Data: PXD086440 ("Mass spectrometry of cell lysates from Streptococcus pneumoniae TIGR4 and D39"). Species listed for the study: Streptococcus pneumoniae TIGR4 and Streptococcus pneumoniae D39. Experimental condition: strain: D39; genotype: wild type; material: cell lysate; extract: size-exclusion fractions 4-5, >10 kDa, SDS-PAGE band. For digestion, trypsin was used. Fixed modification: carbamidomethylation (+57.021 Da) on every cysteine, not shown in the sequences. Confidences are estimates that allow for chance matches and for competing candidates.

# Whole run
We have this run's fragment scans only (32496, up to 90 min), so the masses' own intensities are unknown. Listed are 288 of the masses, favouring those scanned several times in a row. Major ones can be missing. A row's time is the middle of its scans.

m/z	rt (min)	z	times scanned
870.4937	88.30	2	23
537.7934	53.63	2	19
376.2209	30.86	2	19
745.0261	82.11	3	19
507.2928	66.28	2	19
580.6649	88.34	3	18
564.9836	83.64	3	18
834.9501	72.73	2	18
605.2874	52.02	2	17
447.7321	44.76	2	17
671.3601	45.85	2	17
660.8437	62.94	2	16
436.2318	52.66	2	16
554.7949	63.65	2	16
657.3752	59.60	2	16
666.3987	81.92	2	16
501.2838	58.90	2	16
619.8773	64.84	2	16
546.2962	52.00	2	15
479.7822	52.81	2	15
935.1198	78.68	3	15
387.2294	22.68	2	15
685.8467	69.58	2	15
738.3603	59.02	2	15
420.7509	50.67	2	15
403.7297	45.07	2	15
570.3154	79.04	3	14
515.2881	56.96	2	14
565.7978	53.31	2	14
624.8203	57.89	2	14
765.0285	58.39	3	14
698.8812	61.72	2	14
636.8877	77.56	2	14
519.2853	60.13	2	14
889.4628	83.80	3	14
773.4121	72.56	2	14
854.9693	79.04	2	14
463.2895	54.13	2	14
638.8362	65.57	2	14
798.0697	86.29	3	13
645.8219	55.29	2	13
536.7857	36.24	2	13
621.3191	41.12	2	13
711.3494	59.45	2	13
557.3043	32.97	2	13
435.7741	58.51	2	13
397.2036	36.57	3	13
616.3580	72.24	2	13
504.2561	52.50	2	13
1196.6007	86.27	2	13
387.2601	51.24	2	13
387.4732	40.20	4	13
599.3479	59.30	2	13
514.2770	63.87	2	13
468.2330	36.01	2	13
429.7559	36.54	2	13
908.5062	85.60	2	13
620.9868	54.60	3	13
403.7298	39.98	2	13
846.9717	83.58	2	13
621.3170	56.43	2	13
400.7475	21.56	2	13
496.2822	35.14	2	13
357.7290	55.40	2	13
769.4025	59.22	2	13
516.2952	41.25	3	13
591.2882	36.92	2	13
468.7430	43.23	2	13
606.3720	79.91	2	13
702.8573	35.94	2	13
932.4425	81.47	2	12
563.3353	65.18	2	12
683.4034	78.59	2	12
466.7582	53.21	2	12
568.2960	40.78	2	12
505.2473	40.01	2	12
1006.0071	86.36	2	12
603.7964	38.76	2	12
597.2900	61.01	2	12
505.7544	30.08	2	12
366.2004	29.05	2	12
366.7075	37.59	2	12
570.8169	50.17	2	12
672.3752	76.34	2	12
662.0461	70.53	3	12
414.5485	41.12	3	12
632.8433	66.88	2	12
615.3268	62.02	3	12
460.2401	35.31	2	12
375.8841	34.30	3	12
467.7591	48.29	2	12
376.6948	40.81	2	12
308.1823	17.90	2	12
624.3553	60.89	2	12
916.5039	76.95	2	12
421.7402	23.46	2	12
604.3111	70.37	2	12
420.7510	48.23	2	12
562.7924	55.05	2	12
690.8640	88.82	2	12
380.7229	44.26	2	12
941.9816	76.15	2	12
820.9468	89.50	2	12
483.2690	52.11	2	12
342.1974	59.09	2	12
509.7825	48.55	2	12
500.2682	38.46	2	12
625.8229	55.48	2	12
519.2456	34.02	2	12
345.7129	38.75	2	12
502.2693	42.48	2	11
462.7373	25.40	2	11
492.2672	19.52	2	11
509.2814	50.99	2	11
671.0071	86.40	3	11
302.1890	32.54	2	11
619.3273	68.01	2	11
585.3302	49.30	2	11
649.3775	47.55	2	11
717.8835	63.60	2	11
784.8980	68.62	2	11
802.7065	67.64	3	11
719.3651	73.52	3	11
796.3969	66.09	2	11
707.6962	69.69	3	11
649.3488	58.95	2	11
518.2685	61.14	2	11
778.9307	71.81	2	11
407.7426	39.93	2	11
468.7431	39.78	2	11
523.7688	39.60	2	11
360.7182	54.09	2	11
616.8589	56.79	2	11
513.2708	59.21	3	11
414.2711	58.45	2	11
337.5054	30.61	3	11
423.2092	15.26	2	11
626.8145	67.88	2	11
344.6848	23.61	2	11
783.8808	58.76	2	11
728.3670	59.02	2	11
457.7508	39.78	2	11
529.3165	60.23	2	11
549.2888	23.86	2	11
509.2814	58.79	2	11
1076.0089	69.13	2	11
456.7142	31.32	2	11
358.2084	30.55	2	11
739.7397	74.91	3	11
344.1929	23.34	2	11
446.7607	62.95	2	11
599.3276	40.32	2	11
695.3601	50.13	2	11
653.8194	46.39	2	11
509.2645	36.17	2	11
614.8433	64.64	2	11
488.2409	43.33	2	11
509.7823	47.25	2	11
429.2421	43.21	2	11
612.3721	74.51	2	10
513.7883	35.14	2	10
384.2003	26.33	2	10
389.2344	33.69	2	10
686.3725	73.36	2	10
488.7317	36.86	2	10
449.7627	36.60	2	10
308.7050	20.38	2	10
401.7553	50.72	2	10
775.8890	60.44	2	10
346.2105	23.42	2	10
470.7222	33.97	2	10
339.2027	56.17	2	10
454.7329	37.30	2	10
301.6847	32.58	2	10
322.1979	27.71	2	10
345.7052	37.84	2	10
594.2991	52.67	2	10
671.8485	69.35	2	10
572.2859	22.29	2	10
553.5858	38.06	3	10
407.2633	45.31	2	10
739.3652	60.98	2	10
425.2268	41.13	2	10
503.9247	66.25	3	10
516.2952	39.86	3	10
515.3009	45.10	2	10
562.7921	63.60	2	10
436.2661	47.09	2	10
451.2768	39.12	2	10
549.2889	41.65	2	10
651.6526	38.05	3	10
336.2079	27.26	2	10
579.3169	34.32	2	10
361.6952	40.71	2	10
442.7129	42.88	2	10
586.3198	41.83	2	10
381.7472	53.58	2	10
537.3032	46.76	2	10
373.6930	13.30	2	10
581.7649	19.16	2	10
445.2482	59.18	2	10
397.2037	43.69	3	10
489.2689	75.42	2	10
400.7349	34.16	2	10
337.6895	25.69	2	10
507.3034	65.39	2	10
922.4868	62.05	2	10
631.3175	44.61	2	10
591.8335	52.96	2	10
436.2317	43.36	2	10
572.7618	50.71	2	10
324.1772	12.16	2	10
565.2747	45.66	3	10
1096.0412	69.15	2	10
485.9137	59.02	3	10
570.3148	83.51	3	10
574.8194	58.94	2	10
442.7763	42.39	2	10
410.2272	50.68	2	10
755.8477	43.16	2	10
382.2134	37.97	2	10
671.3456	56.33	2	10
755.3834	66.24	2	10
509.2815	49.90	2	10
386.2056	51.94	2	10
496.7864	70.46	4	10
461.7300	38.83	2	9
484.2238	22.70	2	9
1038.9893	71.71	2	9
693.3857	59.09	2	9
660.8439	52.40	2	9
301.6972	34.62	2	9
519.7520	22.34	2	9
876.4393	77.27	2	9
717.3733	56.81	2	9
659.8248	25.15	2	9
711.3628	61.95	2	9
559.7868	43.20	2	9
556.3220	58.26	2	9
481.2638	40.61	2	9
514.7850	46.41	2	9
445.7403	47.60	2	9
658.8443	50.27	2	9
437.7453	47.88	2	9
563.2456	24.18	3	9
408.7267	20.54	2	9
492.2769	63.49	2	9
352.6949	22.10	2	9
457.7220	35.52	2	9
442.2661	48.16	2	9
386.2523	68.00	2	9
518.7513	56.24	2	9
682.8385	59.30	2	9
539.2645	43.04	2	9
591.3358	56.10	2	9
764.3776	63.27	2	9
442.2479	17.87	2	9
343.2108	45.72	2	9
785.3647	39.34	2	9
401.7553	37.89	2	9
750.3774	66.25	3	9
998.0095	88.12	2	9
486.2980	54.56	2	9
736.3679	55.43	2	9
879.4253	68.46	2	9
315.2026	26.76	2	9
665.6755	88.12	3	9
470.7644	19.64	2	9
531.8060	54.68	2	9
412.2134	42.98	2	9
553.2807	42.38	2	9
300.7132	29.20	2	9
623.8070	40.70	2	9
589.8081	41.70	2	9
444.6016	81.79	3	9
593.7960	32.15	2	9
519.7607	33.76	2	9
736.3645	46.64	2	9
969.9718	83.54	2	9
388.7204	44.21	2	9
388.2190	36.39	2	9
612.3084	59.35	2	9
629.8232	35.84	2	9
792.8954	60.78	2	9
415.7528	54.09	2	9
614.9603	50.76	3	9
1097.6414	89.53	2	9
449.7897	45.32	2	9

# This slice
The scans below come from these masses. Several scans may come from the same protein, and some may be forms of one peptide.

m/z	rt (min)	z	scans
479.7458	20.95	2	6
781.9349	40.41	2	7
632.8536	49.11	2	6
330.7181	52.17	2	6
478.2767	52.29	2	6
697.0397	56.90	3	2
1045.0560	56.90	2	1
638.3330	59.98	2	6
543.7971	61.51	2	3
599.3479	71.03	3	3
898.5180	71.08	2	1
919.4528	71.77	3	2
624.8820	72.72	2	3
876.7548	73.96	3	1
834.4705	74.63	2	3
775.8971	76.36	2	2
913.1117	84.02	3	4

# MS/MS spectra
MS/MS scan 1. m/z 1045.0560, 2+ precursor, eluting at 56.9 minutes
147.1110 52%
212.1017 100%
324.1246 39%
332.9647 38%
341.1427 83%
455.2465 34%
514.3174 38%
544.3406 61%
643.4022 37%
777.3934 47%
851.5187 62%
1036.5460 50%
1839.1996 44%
Top candidate: NPELENKDQVAHAVGVGAIK
Conf.: probable
Ion assignments: {"147.1110": "y1+", "212.1017": "b2+", "341.1427": "b3+", "544.3406": "y6+", "643.4022": "y7+", "851.5187": "y9+", "1036.5460": "precursor-NH3++"}

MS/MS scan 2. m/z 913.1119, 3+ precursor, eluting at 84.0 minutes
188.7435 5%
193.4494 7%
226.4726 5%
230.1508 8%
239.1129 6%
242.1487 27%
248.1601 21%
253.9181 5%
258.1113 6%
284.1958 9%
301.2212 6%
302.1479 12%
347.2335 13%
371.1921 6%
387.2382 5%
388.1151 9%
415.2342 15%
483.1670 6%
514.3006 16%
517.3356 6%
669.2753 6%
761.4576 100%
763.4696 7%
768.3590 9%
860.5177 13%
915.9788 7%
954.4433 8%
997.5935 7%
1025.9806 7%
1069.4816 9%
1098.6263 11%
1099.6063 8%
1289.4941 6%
Top candidate: AVLQEM(+15.99)GYDWSDDITHVPFGLVTK
Conf.: probable
Ion assignments: {"230.1508": "y2-H2O+", "239.1129": "internal TH", "242.1487": "internal LQ", "248.1601": "y2+", "284.1958": "b3+", "302.1479": "internal PFG", "347.2335": "y3+", "371.1921": "internal LQE", "415.2342": "internal PFGL", "514.3006": "internal PFGLV", "517.3356": "y5+", "761.4576": "y7+", "860.5177": "y8+", "997.5935": "y9+", "1098.6263": "y10+"}

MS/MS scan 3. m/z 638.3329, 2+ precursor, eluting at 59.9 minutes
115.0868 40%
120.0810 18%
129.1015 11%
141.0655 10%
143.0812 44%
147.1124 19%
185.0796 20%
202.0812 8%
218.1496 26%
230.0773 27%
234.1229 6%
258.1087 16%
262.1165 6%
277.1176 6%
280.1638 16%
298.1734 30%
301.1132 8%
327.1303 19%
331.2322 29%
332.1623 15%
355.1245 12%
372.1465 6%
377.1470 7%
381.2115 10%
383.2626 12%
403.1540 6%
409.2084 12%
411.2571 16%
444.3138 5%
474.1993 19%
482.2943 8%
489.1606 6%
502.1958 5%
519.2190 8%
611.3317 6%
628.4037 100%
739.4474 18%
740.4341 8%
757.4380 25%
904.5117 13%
Top candidate: AADNFEPSIIAK
Conf.: confident
Ion assignments: {"115.0868": "a2+", "120.0810": "imm(F)", "129.1015": "y1-H2O+", "143.0812": "b2+", "147.1124": "y1+", "202.0812": "internal DN-CO", "218.1496": "y2+", "230.0773": "internal DN", "234.1229": "internal NF-CO", "258.1087": "b3+", "262.1165": "internal NF", "277.1176": "internal FE", "280.1638": "internal PSI-H2O", "298.1734": "internal PSI", "301.1132": "internal ADN", "331.2322": "y3+", "355.1245": "b4-NH3+", "372.1465": "b4+", "377.1470": "internal DNF", "411.2571": "internal PSII", "444.3138": "y4+", "482.2943": "internal PSIIA", "502.1958": "b5-NH3+", "519.2190": "b5+", "628.4037": "y6+", "739.4474": "y7-H2O+", "757.4380": "y7+", "904.5117": "y8+"}

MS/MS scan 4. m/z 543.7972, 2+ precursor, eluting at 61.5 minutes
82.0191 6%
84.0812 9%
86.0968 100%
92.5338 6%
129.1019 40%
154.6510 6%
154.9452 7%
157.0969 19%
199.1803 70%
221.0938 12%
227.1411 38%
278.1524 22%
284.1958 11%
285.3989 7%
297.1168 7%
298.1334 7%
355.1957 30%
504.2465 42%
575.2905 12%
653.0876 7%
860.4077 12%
Top candidate: LLGVEAPEKM
Conf.: confident
Ion assignments: {"84.0812": "imm(K-NH3)", "86.0968": "imm(L/I)", "129.1019": "internal GV-CO", "157.0969": "internal GV", "199.1803": "a2+", "278.1524": "y2+", "284.1958": "b3+", "355.1957": "internal PEK", "504.2465": "y4+", "860.4077": "y8+"}

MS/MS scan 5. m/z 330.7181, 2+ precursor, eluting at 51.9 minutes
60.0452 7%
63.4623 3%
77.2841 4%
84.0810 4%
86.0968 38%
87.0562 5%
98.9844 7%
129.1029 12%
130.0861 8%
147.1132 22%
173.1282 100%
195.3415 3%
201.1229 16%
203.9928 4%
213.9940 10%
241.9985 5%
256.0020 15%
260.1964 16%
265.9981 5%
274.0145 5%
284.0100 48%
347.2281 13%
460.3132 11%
Top candidate: unidentified

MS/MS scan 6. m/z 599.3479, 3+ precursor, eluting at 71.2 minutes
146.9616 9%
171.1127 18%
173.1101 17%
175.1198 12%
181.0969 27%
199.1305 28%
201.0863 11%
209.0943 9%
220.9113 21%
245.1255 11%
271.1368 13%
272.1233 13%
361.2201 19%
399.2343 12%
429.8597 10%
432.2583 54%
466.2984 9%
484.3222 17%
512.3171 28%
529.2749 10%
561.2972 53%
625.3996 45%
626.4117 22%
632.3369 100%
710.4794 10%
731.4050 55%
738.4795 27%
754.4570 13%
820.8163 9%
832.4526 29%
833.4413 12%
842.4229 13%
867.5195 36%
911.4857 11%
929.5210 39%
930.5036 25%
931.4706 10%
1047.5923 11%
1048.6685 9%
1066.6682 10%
Top candidate: KGNVILLEPTVAEAVSR
Conf.: confident
Ion assignments: {"171.1127": "internal VA", "175.1198": "y1+", "201.0863": "internal AE", "245.1255": "y2-NH3+", "272.1233": "internal AEA", "361.2201": "y3+", "399.2343": "b4+", "432.2583": "y4+", "484.3222": "a5+", "512.3171": "b5+", "561.2972": "y5+", "625.3996": "b6+", "632.3369": "y6+", "731.4050": "y7+", "738.4795": "b7+", "832.4526": "y8+", "867.5195": "b8+", "911.4857": "y9-H2O+", "929.5210": "y9+"}

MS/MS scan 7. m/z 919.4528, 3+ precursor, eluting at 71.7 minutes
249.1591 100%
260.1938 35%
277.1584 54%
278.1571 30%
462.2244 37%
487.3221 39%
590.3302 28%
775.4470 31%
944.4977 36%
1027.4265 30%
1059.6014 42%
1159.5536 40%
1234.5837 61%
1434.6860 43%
Top candidate: KADFKPETAGNYSLNDTESWEIIK
Conf.: probable
Ion assignments: {"260.1938": "y2+", "462.2244": "b4+", "590.3302": "b5+", "775.4470": "y6+", "1159.5536": "b11+", "1234.5837": "y10+", "1434.6860": "y12+"}

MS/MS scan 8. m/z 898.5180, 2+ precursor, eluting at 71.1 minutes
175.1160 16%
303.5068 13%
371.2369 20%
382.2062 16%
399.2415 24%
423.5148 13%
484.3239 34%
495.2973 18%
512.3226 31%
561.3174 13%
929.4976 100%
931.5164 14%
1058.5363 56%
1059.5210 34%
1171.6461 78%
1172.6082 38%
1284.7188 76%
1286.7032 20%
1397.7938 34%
Same neutral mass as scan 6, at another charge and at about the same time. Recurring here: that scan's b4+, b5+ and y1+.
Top candidate: KGNVILLEPTVAEAVSR
Conf.: probable
Ion assignments: {"175.1160": "y1+", "371.2369": "a4+", "382.2062": "b4-NH3+", "399.2415": "b4+", "484.3239": "a5+", "495.2973": "b5-NH3+", "512.3226": "b5+", "929.4976": "y9+", "1058.5363": "y10+", "1171.6461": "y11+", "1284.7188": "y12+", "1397.7938": "y13+"}

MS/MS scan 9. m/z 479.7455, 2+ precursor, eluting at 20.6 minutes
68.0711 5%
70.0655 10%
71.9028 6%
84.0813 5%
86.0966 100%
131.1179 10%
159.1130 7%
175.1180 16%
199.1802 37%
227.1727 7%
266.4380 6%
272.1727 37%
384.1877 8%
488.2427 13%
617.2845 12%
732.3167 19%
Top candidate: ILDESPER
Conf.: confident
Ion assignments: {"70.0655": "imm(P)", "86.0966": "imm(L/I)", "175.1180": "y1+", "199.1802": "a2+", "227.1727": "b2+", "384.1877": "y3-NH3+", "488.2427": "y4+", "617.2845": "y5+", "732.3167": "y6+"}

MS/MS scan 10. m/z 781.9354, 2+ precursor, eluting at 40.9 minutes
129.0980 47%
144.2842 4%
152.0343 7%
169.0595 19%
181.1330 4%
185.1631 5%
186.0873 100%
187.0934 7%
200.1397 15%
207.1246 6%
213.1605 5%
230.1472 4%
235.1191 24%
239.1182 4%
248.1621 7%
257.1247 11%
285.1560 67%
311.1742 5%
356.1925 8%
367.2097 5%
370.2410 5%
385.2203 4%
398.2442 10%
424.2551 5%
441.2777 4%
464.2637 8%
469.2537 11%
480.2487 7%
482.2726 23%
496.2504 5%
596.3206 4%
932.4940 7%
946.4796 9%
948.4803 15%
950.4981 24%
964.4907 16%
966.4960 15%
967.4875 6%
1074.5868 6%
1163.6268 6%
Top candidate: no peptide assigned

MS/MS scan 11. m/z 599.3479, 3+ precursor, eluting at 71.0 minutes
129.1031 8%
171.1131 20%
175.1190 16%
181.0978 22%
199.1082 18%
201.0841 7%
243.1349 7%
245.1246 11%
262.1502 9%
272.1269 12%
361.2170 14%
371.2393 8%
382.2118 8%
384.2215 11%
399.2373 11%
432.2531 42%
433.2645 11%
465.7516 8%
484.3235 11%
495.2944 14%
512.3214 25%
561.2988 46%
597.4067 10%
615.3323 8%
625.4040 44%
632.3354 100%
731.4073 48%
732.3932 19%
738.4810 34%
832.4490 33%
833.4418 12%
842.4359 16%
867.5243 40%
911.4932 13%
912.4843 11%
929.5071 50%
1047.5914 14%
Same precursor as scan 6 and at about the same time. Shared peaks include scan 6's y1+, y3+, y4+, y5+, y6+, y7+, y8+ and y9+.
Top candidate: KGNVILLEPTVAEAVSR
Conf.: confident
Ion assignments: {"171.1131": "internal VA", "175.1190": "y1+", "181.0978": "internal PT-H2O", "199.1082": "internal PT", "243.1349": "internal LE", "245.1246": "y2-NH3+", "262.1502": "y2+", "361.2170": "y3+", "371.2393": "a4+", "382.2118": "b4-NH3+", "384.2215": "internal GNVI", "399.2373": "b4+", "432.2531": "y4+", "484.3235": "a5+", "495.2944": "b5-NH3+", "512.3214": "b5+", "561.2988": "y5+", "597.4067": "a6+", "625.4040": "b6+", "632.3354": "y6+", "731.4073": "y7+", "738.4810": "b7+", "832.4490": "y8+", "867.5243": "b8+", "911.4932": "y9-H2O+", "912.4843": "y9-NH3+", "929.5071": "y9+"}

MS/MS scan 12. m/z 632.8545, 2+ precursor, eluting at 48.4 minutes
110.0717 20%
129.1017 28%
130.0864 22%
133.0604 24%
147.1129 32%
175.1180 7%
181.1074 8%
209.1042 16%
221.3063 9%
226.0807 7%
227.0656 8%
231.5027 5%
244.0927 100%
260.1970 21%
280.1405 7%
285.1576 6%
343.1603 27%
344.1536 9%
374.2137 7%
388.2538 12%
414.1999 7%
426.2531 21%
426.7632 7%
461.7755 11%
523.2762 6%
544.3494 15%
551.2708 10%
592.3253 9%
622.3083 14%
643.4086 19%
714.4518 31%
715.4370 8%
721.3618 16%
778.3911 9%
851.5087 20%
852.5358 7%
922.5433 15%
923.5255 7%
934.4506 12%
Compared with scan 1, the neutral mass is about 824.40 Da lighter. Shared peaks include that scan's y1+, y6+, y7+ and y9+.
Top candidate: DQVAHAVGVGAIK
Conf.: confident
Ion assignments: {"110.0717": "imm(H)", "129.1017": "y1-H2O+", "130.0864": "y1-NH3+", "147.1129": "y1+", "181.1074": "internal AH-CO", "209.1042": "internal AH", "226.0807": "b2-H2O+", "227.0656": "b2-NH3+", "244.0927": "b2+", "260.1970": "y2+", "280.1405": "internal AHA", "285.1576": "internal GVGA", "343.1603": "b3+", "388.2538": "y4+", "414.1999": "b4+", "426.2531": "y9++", "461.7755": "y10++", "544.3494": "y6+", "643.4086": "y7+", "714.4518": "y8+", "721.3618": "b7+", "778.3911": "b8+", "851.5087": "y9+", "922.5433": "y10+"}

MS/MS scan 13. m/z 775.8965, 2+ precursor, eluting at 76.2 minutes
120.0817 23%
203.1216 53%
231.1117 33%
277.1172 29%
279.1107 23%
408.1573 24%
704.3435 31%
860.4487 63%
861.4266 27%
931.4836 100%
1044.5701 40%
Top candidate: VMFEIAGVSEEIAR
Conf.: probable
Ion assignments: {"120.0817": "imm(F)", "203.1216": "a2+", "231.1117": "b2+", "277.1172": "internal FE", "408.1573": "internal MFE", "860.4487": "y8+", "931.4836": "y9+", "1044.5701": "y10+"}

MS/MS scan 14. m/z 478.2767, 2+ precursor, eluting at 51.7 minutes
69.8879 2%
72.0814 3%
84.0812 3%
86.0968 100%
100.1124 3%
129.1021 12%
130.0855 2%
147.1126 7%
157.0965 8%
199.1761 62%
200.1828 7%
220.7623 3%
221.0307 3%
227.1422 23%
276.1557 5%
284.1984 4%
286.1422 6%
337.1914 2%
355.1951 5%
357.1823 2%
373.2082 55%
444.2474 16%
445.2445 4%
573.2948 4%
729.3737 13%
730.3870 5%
Against scan 4, this peptide measures about 131.04 Da lighter. Shared peaks include that scan's b3+. Moved by the same mass: that scan's y2+ to 147.1126 (y1+ here), y4+ to 373.2082 (y3+ here), y8+ to 729.3737 (y7+ here).
Top candidate: LLGVEAPEK
Conf.: confident
Ion assignments: {"72.0814": "imm(V)", "84.0812": "imm(K-NH3)", "86.0968": "imm(L/I)", "129.1021": "y1-H2O+", "130.0855": "y1-NH3+", "147.1126": "y1+", "157.0965": "internal GV", "276.1557": "y2+", "284.1984": "b3+", "286.1422": "internal GVE", "355.1951": "y3-H2O+", "373.2082": "y3+", "444.2474": "y4+", "573.2948": "y5+", "729.3737": "y7+"}

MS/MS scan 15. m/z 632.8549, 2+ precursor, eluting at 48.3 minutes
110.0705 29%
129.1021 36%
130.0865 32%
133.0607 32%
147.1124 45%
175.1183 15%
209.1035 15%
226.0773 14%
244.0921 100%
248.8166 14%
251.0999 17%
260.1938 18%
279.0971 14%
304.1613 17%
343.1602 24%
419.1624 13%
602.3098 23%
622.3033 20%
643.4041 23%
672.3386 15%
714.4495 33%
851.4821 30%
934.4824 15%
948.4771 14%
Same precursor as scan 12 and at about the same time. The peaks in common include that scan's b2+, b3+, y1+, y2+, y7+ and y8+.
Top candidate: DQVAHAVGVGAIK
Conf.: confident
Ion assignments: {"110.0705": "imm(H)", "129.1021": "y1-H2O+", "130.0865": "y1-NH3+", "147.1124": "y1+", "209.1035": "internal AH", "244.0921": "b2+", "260.1938": "y2+", "343.1602": "b3+", "622.3033": "b6+", "643.4041": "y7+", "714.4495": "y8+", "934.4824": "b10+"}

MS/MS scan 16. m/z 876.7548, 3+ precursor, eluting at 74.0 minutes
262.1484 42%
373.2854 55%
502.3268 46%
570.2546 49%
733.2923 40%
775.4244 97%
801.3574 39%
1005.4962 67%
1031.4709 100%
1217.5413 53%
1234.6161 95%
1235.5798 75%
Top candidate: ADFKPETAGNYSLNDTESWEIIK
Conf.: possible
Ion assignments: {"373.2854": "y3+", "502.3268": "y4+", "570.2546": "internal PETAGN", "775.4244": "y6+", "1031.4709": "b10+", "1234.6161": "y10+"}

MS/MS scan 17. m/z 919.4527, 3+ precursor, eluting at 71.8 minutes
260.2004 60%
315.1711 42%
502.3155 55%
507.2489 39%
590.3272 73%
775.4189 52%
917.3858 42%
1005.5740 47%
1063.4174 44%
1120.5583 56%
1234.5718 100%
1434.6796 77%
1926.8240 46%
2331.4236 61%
Same precursor as scan 7 and at about the same time. The peaks in common include that scan's b5+, y2+ and y10+.
Top candidate: KADFKPETAGNYSLNDTESWEIIK
Conf.: probable
Ion assignments: {"260.2004": "y2+", "315.1711": "b3+", "502.3155": "y4+", "590.3272": "b5+", "1120.5583": "y9+", "1234.5718": "y10+"}

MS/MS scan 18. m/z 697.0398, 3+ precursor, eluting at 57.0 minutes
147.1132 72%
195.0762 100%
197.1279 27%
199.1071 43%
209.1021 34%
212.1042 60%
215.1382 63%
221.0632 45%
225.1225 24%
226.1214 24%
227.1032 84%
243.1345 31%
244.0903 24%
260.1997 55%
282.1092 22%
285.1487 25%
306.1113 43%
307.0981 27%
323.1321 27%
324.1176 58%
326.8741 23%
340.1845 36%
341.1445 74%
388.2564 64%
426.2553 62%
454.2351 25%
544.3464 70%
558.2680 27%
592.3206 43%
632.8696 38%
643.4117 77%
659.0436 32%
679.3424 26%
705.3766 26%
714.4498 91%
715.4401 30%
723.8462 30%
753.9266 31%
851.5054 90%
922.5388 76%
Same neutral mass as scan 1, at another charge and at about the same time. Shared peaks include that scan's b2+, b3+, y1+, y6+, y7+ and y9+.
Top candidate: NPELENKDQVAHAVGVGAIK
Conf.: confident
Ion assignments: {"147.1132": "y1+", "195.0762": "b2-NH3+", "199.1071": "internal PE-CO", "209.1021": "internal AH", "212.1042": "b2+", "215.1382": "internal EL-CO", "225.1225": "internal EL-H2O", "227.1032": "internal PE", "243.1345": "internal EL", "260.1997": "y2+", "323.1321": "b3-H2O+", "324.1176": "b3-NH3+", "340.1845": "internal PEL", "341.1445": "b3+", "388.2564": "y4+", "426.2553": "y9++", "454.2351": "b4+", "544.3464": "y6+", "643.4117": "y7+", "714.4498": "y8+", "723.8462": "b13++", "753.9266": "y15++", "851.5054": "y9+", "922.5388": "y10+"}

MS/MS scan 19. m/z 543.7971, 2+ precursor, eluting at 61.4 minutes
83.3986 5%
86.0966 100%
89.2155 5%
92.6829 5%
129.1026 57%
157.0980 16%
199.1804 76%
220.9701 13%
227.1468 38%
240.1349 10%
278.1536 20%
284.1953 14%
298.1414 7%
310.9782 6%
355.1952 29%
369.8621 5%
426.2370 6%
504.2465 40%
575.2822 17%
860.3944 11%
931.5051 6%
Same precursor as scan 4 and at about the same time. Shared peaks include that scan's b3+, y2+ and y4+.
Top candidate: LLGVEAPEKM
Conf.: probable
Ion assignments: {"86.0966": "imm(L/I)", "129.1026": "internal GV-CO", "157.0980": "internal GV", "199.1804": "a2+", "278.1536": "y2+", "284.1953": "b3+", "298.1414": "internal EAP", "355.1952": "internal PEK", "426.2370": "internal APEK", "504.2465": "y4+", "575.2822": "y5+"}

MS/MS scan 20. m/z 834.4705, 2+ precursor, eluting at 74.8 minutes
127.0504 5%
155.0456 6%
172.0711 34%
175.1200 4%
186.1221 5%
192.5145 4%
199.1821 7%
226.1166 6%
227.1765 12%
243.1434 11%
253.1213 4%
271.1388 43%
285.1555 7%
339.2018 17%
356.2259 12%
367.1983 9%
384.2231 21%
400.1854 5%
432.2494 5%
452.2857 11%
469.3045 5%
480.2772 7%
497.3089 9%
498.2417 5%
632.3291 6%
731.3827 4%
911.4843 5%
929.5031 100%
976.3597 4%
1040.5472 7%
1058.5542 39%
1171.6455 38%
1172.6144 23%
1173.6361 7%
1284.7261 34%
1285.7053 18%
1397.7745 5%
Relative to scan 8, the neutral mass is about 128.10 Da lighter. The peaks in common include that scan's y1+, y9+, y10+, y11+, y12+ and y13+. Shifted by that mass: scan 8's b4+ to 271.1388 (b3+ here), b5+ to 384.2231 (b4+ here).
Top candidate: GNVILLEPTVAEAVSR
Conf.: confident
Ion assignments: {"155.0456": "b2-NH3+", "172.0711": "b2+", "175.1200": "y1+", "199.1821": "internal IL-CO", "227.1765": "internal IL", "243.1434": "a3+", "271.1388": "b3+", "356.2259": "a4+", "367.1983": "b4-NH3+", "384.2231": "b4+", "432.2494": "y4+", "469.3045": "internal ILLE", "480.2772": "b5-NH3+", "497.3089": "b5+", "632.3291": "y6+", "911.4843": "y9-H2O+", "929.5031": "y9+", "1040.5472": "y10-H2O+", "1058.5542": "y10+", "1171.6455": "y11+", "1284.7261": "y12+", "1397.7745": "y13+"}

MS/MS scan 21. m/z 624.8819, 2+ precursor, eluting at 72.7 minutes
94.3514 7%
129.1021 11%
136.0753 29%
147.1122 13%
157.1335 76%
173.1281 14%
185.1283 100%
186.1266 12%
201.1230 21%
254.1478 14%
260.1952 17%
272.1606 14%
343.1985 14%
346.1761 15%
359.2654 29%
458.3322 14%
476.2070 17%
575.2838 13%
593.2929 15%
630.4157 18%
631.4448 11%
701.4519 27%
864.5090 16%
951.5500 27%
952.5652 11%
Top candidate: LALSYATAVVLK
Conf.: confident
Ion assignments: {"129.1021": "y1-H2O+", "136.0753": "imm(Y)", "147.1122": "y1+", "157.1335": "a2+", "173.1281": "internal LS-CO", "185.1283": "b2+", "201.1230": "internal LS", "254.1478": "internal ALS-H2O", "260.1952": "y2+", "272.1606": "internal ALS", "343.1985": "internal ATAV", "359.2654": "y3+", "458.3322": "y4+", "630.4157": "y6+", "701.4519": "y7+", "864.5090": "y8+", "951.5500": "y9+"}

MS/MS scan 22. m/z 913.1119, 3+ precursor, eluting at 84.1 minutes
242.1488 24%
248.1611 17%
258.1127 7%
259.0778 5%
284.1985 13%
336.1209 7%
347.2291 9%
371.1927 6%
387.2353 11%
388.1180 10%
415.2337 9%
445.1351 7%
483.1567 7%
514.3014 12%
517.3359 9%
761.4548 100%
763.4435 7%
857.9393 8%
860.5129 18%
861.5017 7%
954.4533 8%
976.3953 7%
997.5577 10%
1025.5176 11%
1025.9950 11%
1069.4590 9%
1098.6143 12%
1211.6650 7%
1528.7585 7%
Same precursor as scan 2 and at about the same time. Shared peaks include scan 2's b3+, y2+, y3+, y5+, y7+, y8+ and y10+.
Top candidate: AVLQEM(+15.99)GYDWSDDITHVPFGLVTK
Conf.: probable
Ion assignments: {"242.1488": "internal LQ", "248.1611": "y2+", "284.1985": "b3+", "336.1209": "internal GYD", "347.2291": "y3+", "371.1927": "internal LQE", "415.2337": "internal PFGL", "483.1567": "internal M(+15.99)GYD", "514.3014": "internal PFGLV", "517.3359": "y5+", "761.4548": "y7+", "857.9393": "y15++", "860.5129": "y8+", "1025.5176": "y18++", "1098.6143": "y10+"}

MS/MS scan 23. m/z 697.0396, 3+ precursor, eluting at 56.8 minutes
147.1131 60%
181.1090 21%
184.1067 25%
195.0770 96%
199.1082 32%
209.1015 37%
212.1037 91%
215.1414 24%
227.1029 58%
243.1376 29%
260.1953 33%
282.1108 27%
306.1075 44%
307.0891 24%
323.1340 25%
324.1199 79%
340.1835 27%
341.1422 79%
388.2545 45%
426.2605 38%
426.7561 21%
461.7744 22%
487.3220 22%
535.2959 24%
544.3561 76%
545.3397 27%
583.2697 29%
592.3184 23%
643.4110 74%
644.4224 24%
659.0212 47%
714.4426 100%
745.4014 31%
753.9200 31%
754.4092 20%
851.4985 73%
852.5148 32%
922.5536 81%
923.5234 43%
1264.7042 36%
The same neutral mass as scan 1, at another charge and at about the same time. Shared peaks include that scan's b2+, b3+, y1+ and y7+.
Top candidate: NPELENKDQVAHAVGVGAIK
Conf.: confident
Ion assignments: {"147.1131": "y1+", "181.1090": "internal AH-CO", "184.1067": "a2+", "195.0770": "b2-NH3+", "199.1082": "internal PE-CO", "209.1015": "internal AH", "212.1037": "b2+", "227.1029": "internal PE", "260.1953": "y2+", "323.1340": "b3-H2O+", "324.1199": "b3-NH3+", "340.1835": "internal PEL", "341.1422": "b3+", "388.2545": "y4+", "426.2605": "y9++", "461.7744": "y10++", "487.3220": "y5+", "544.3561": "y6+", "583.2697": "b5+", "643.4110": "y7+", "659.0212": "y19+++", "714.4426": "y8+", "745.4014": "y15-NH3++", "753.9200": "y15++", "851.4985": "y9+", "922.5536": "y10+", "1264.7042": "y13+"}

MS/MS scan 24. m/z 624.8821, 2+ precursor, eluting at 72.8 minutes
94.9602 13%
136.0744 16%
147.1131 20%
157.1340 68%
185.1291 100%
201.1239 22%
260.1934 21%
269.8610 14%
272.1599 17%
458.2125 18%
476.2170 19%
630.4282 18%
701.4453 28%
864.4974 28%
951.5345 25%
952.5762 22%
Same precursor as scan 21 and at about the same time. The peaks in common include that scan's b2+, y1+, y2+, y6+, y7+, y8+ and y9+.
Top candidate: LALSYATAVVLK
Conf.: confident
Ion assignments: {"136.0744": "imm(Y)", "147.1131": "y1+", "157.1340": "a2+", "185.1291": "b2+", "201.1239": "internal LS", "260.1934": "y2+", "272.1599": "internal ALS", "630.4282": "y6+", "701.4453": "y7+", "864.4974": "y8+", "951.5345": "y9+"}

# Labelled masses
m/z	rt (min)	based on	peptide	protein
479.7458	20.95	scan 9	ILDESPER	argS
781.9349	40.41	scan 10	not assigned	-
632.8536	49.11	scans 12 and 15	DQVAHAVGVGAIK	argS
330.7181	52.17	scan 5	not assigned	-
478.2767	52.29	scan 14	LLGVEAPEK	argS
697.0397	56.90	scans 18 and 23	NPELENKDQVAHAVGVGAIK	argS
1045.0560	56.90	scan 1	NPELENKDQVAHAVGVGAIK	argS
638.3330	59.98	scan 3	AADNFEPSIIAK	argS
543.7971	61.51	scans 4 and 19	LLGVEAPEKM	argS
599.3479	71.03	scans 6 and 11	KGNVILLEPTVAEAVSR	argS
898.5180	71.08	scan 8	KGNVILLEPTVAEAVSR	argS
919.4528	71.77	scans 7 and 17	KADFKPETAGNYSLNDTESWEIIK	argS
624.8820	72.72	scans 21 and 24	LALSYATAVVLK	argS
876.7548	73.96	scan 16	ADFKPETAGNYSLNDTESWEIIK (uncertain)	argS, if the peptide is right
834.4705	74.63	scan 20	GNVILLEPTVAEAVSR	argS
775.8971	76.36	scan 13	VMFEIAGVSEEIAR	rplP
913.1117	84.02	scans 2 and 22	AVLQEM(+15.99)GYDWSDDITHVPFGLVTK	argS

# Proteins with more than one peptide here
- Scans 1, 2, 3, 4, 6, 7, 8, 9, 11, 12, 14, 15, 17, 18, 19, 20, 21, 22, 23 and 24: 11 peptides of Arginine--tRNA ligase (argS, Q04I94). These scans cover residues 344-367, 376-392, 401-420, 463-486, 498-509, 527-534, 538-549 and 554-563 of its 563 residues. Scan 16 may belong here too.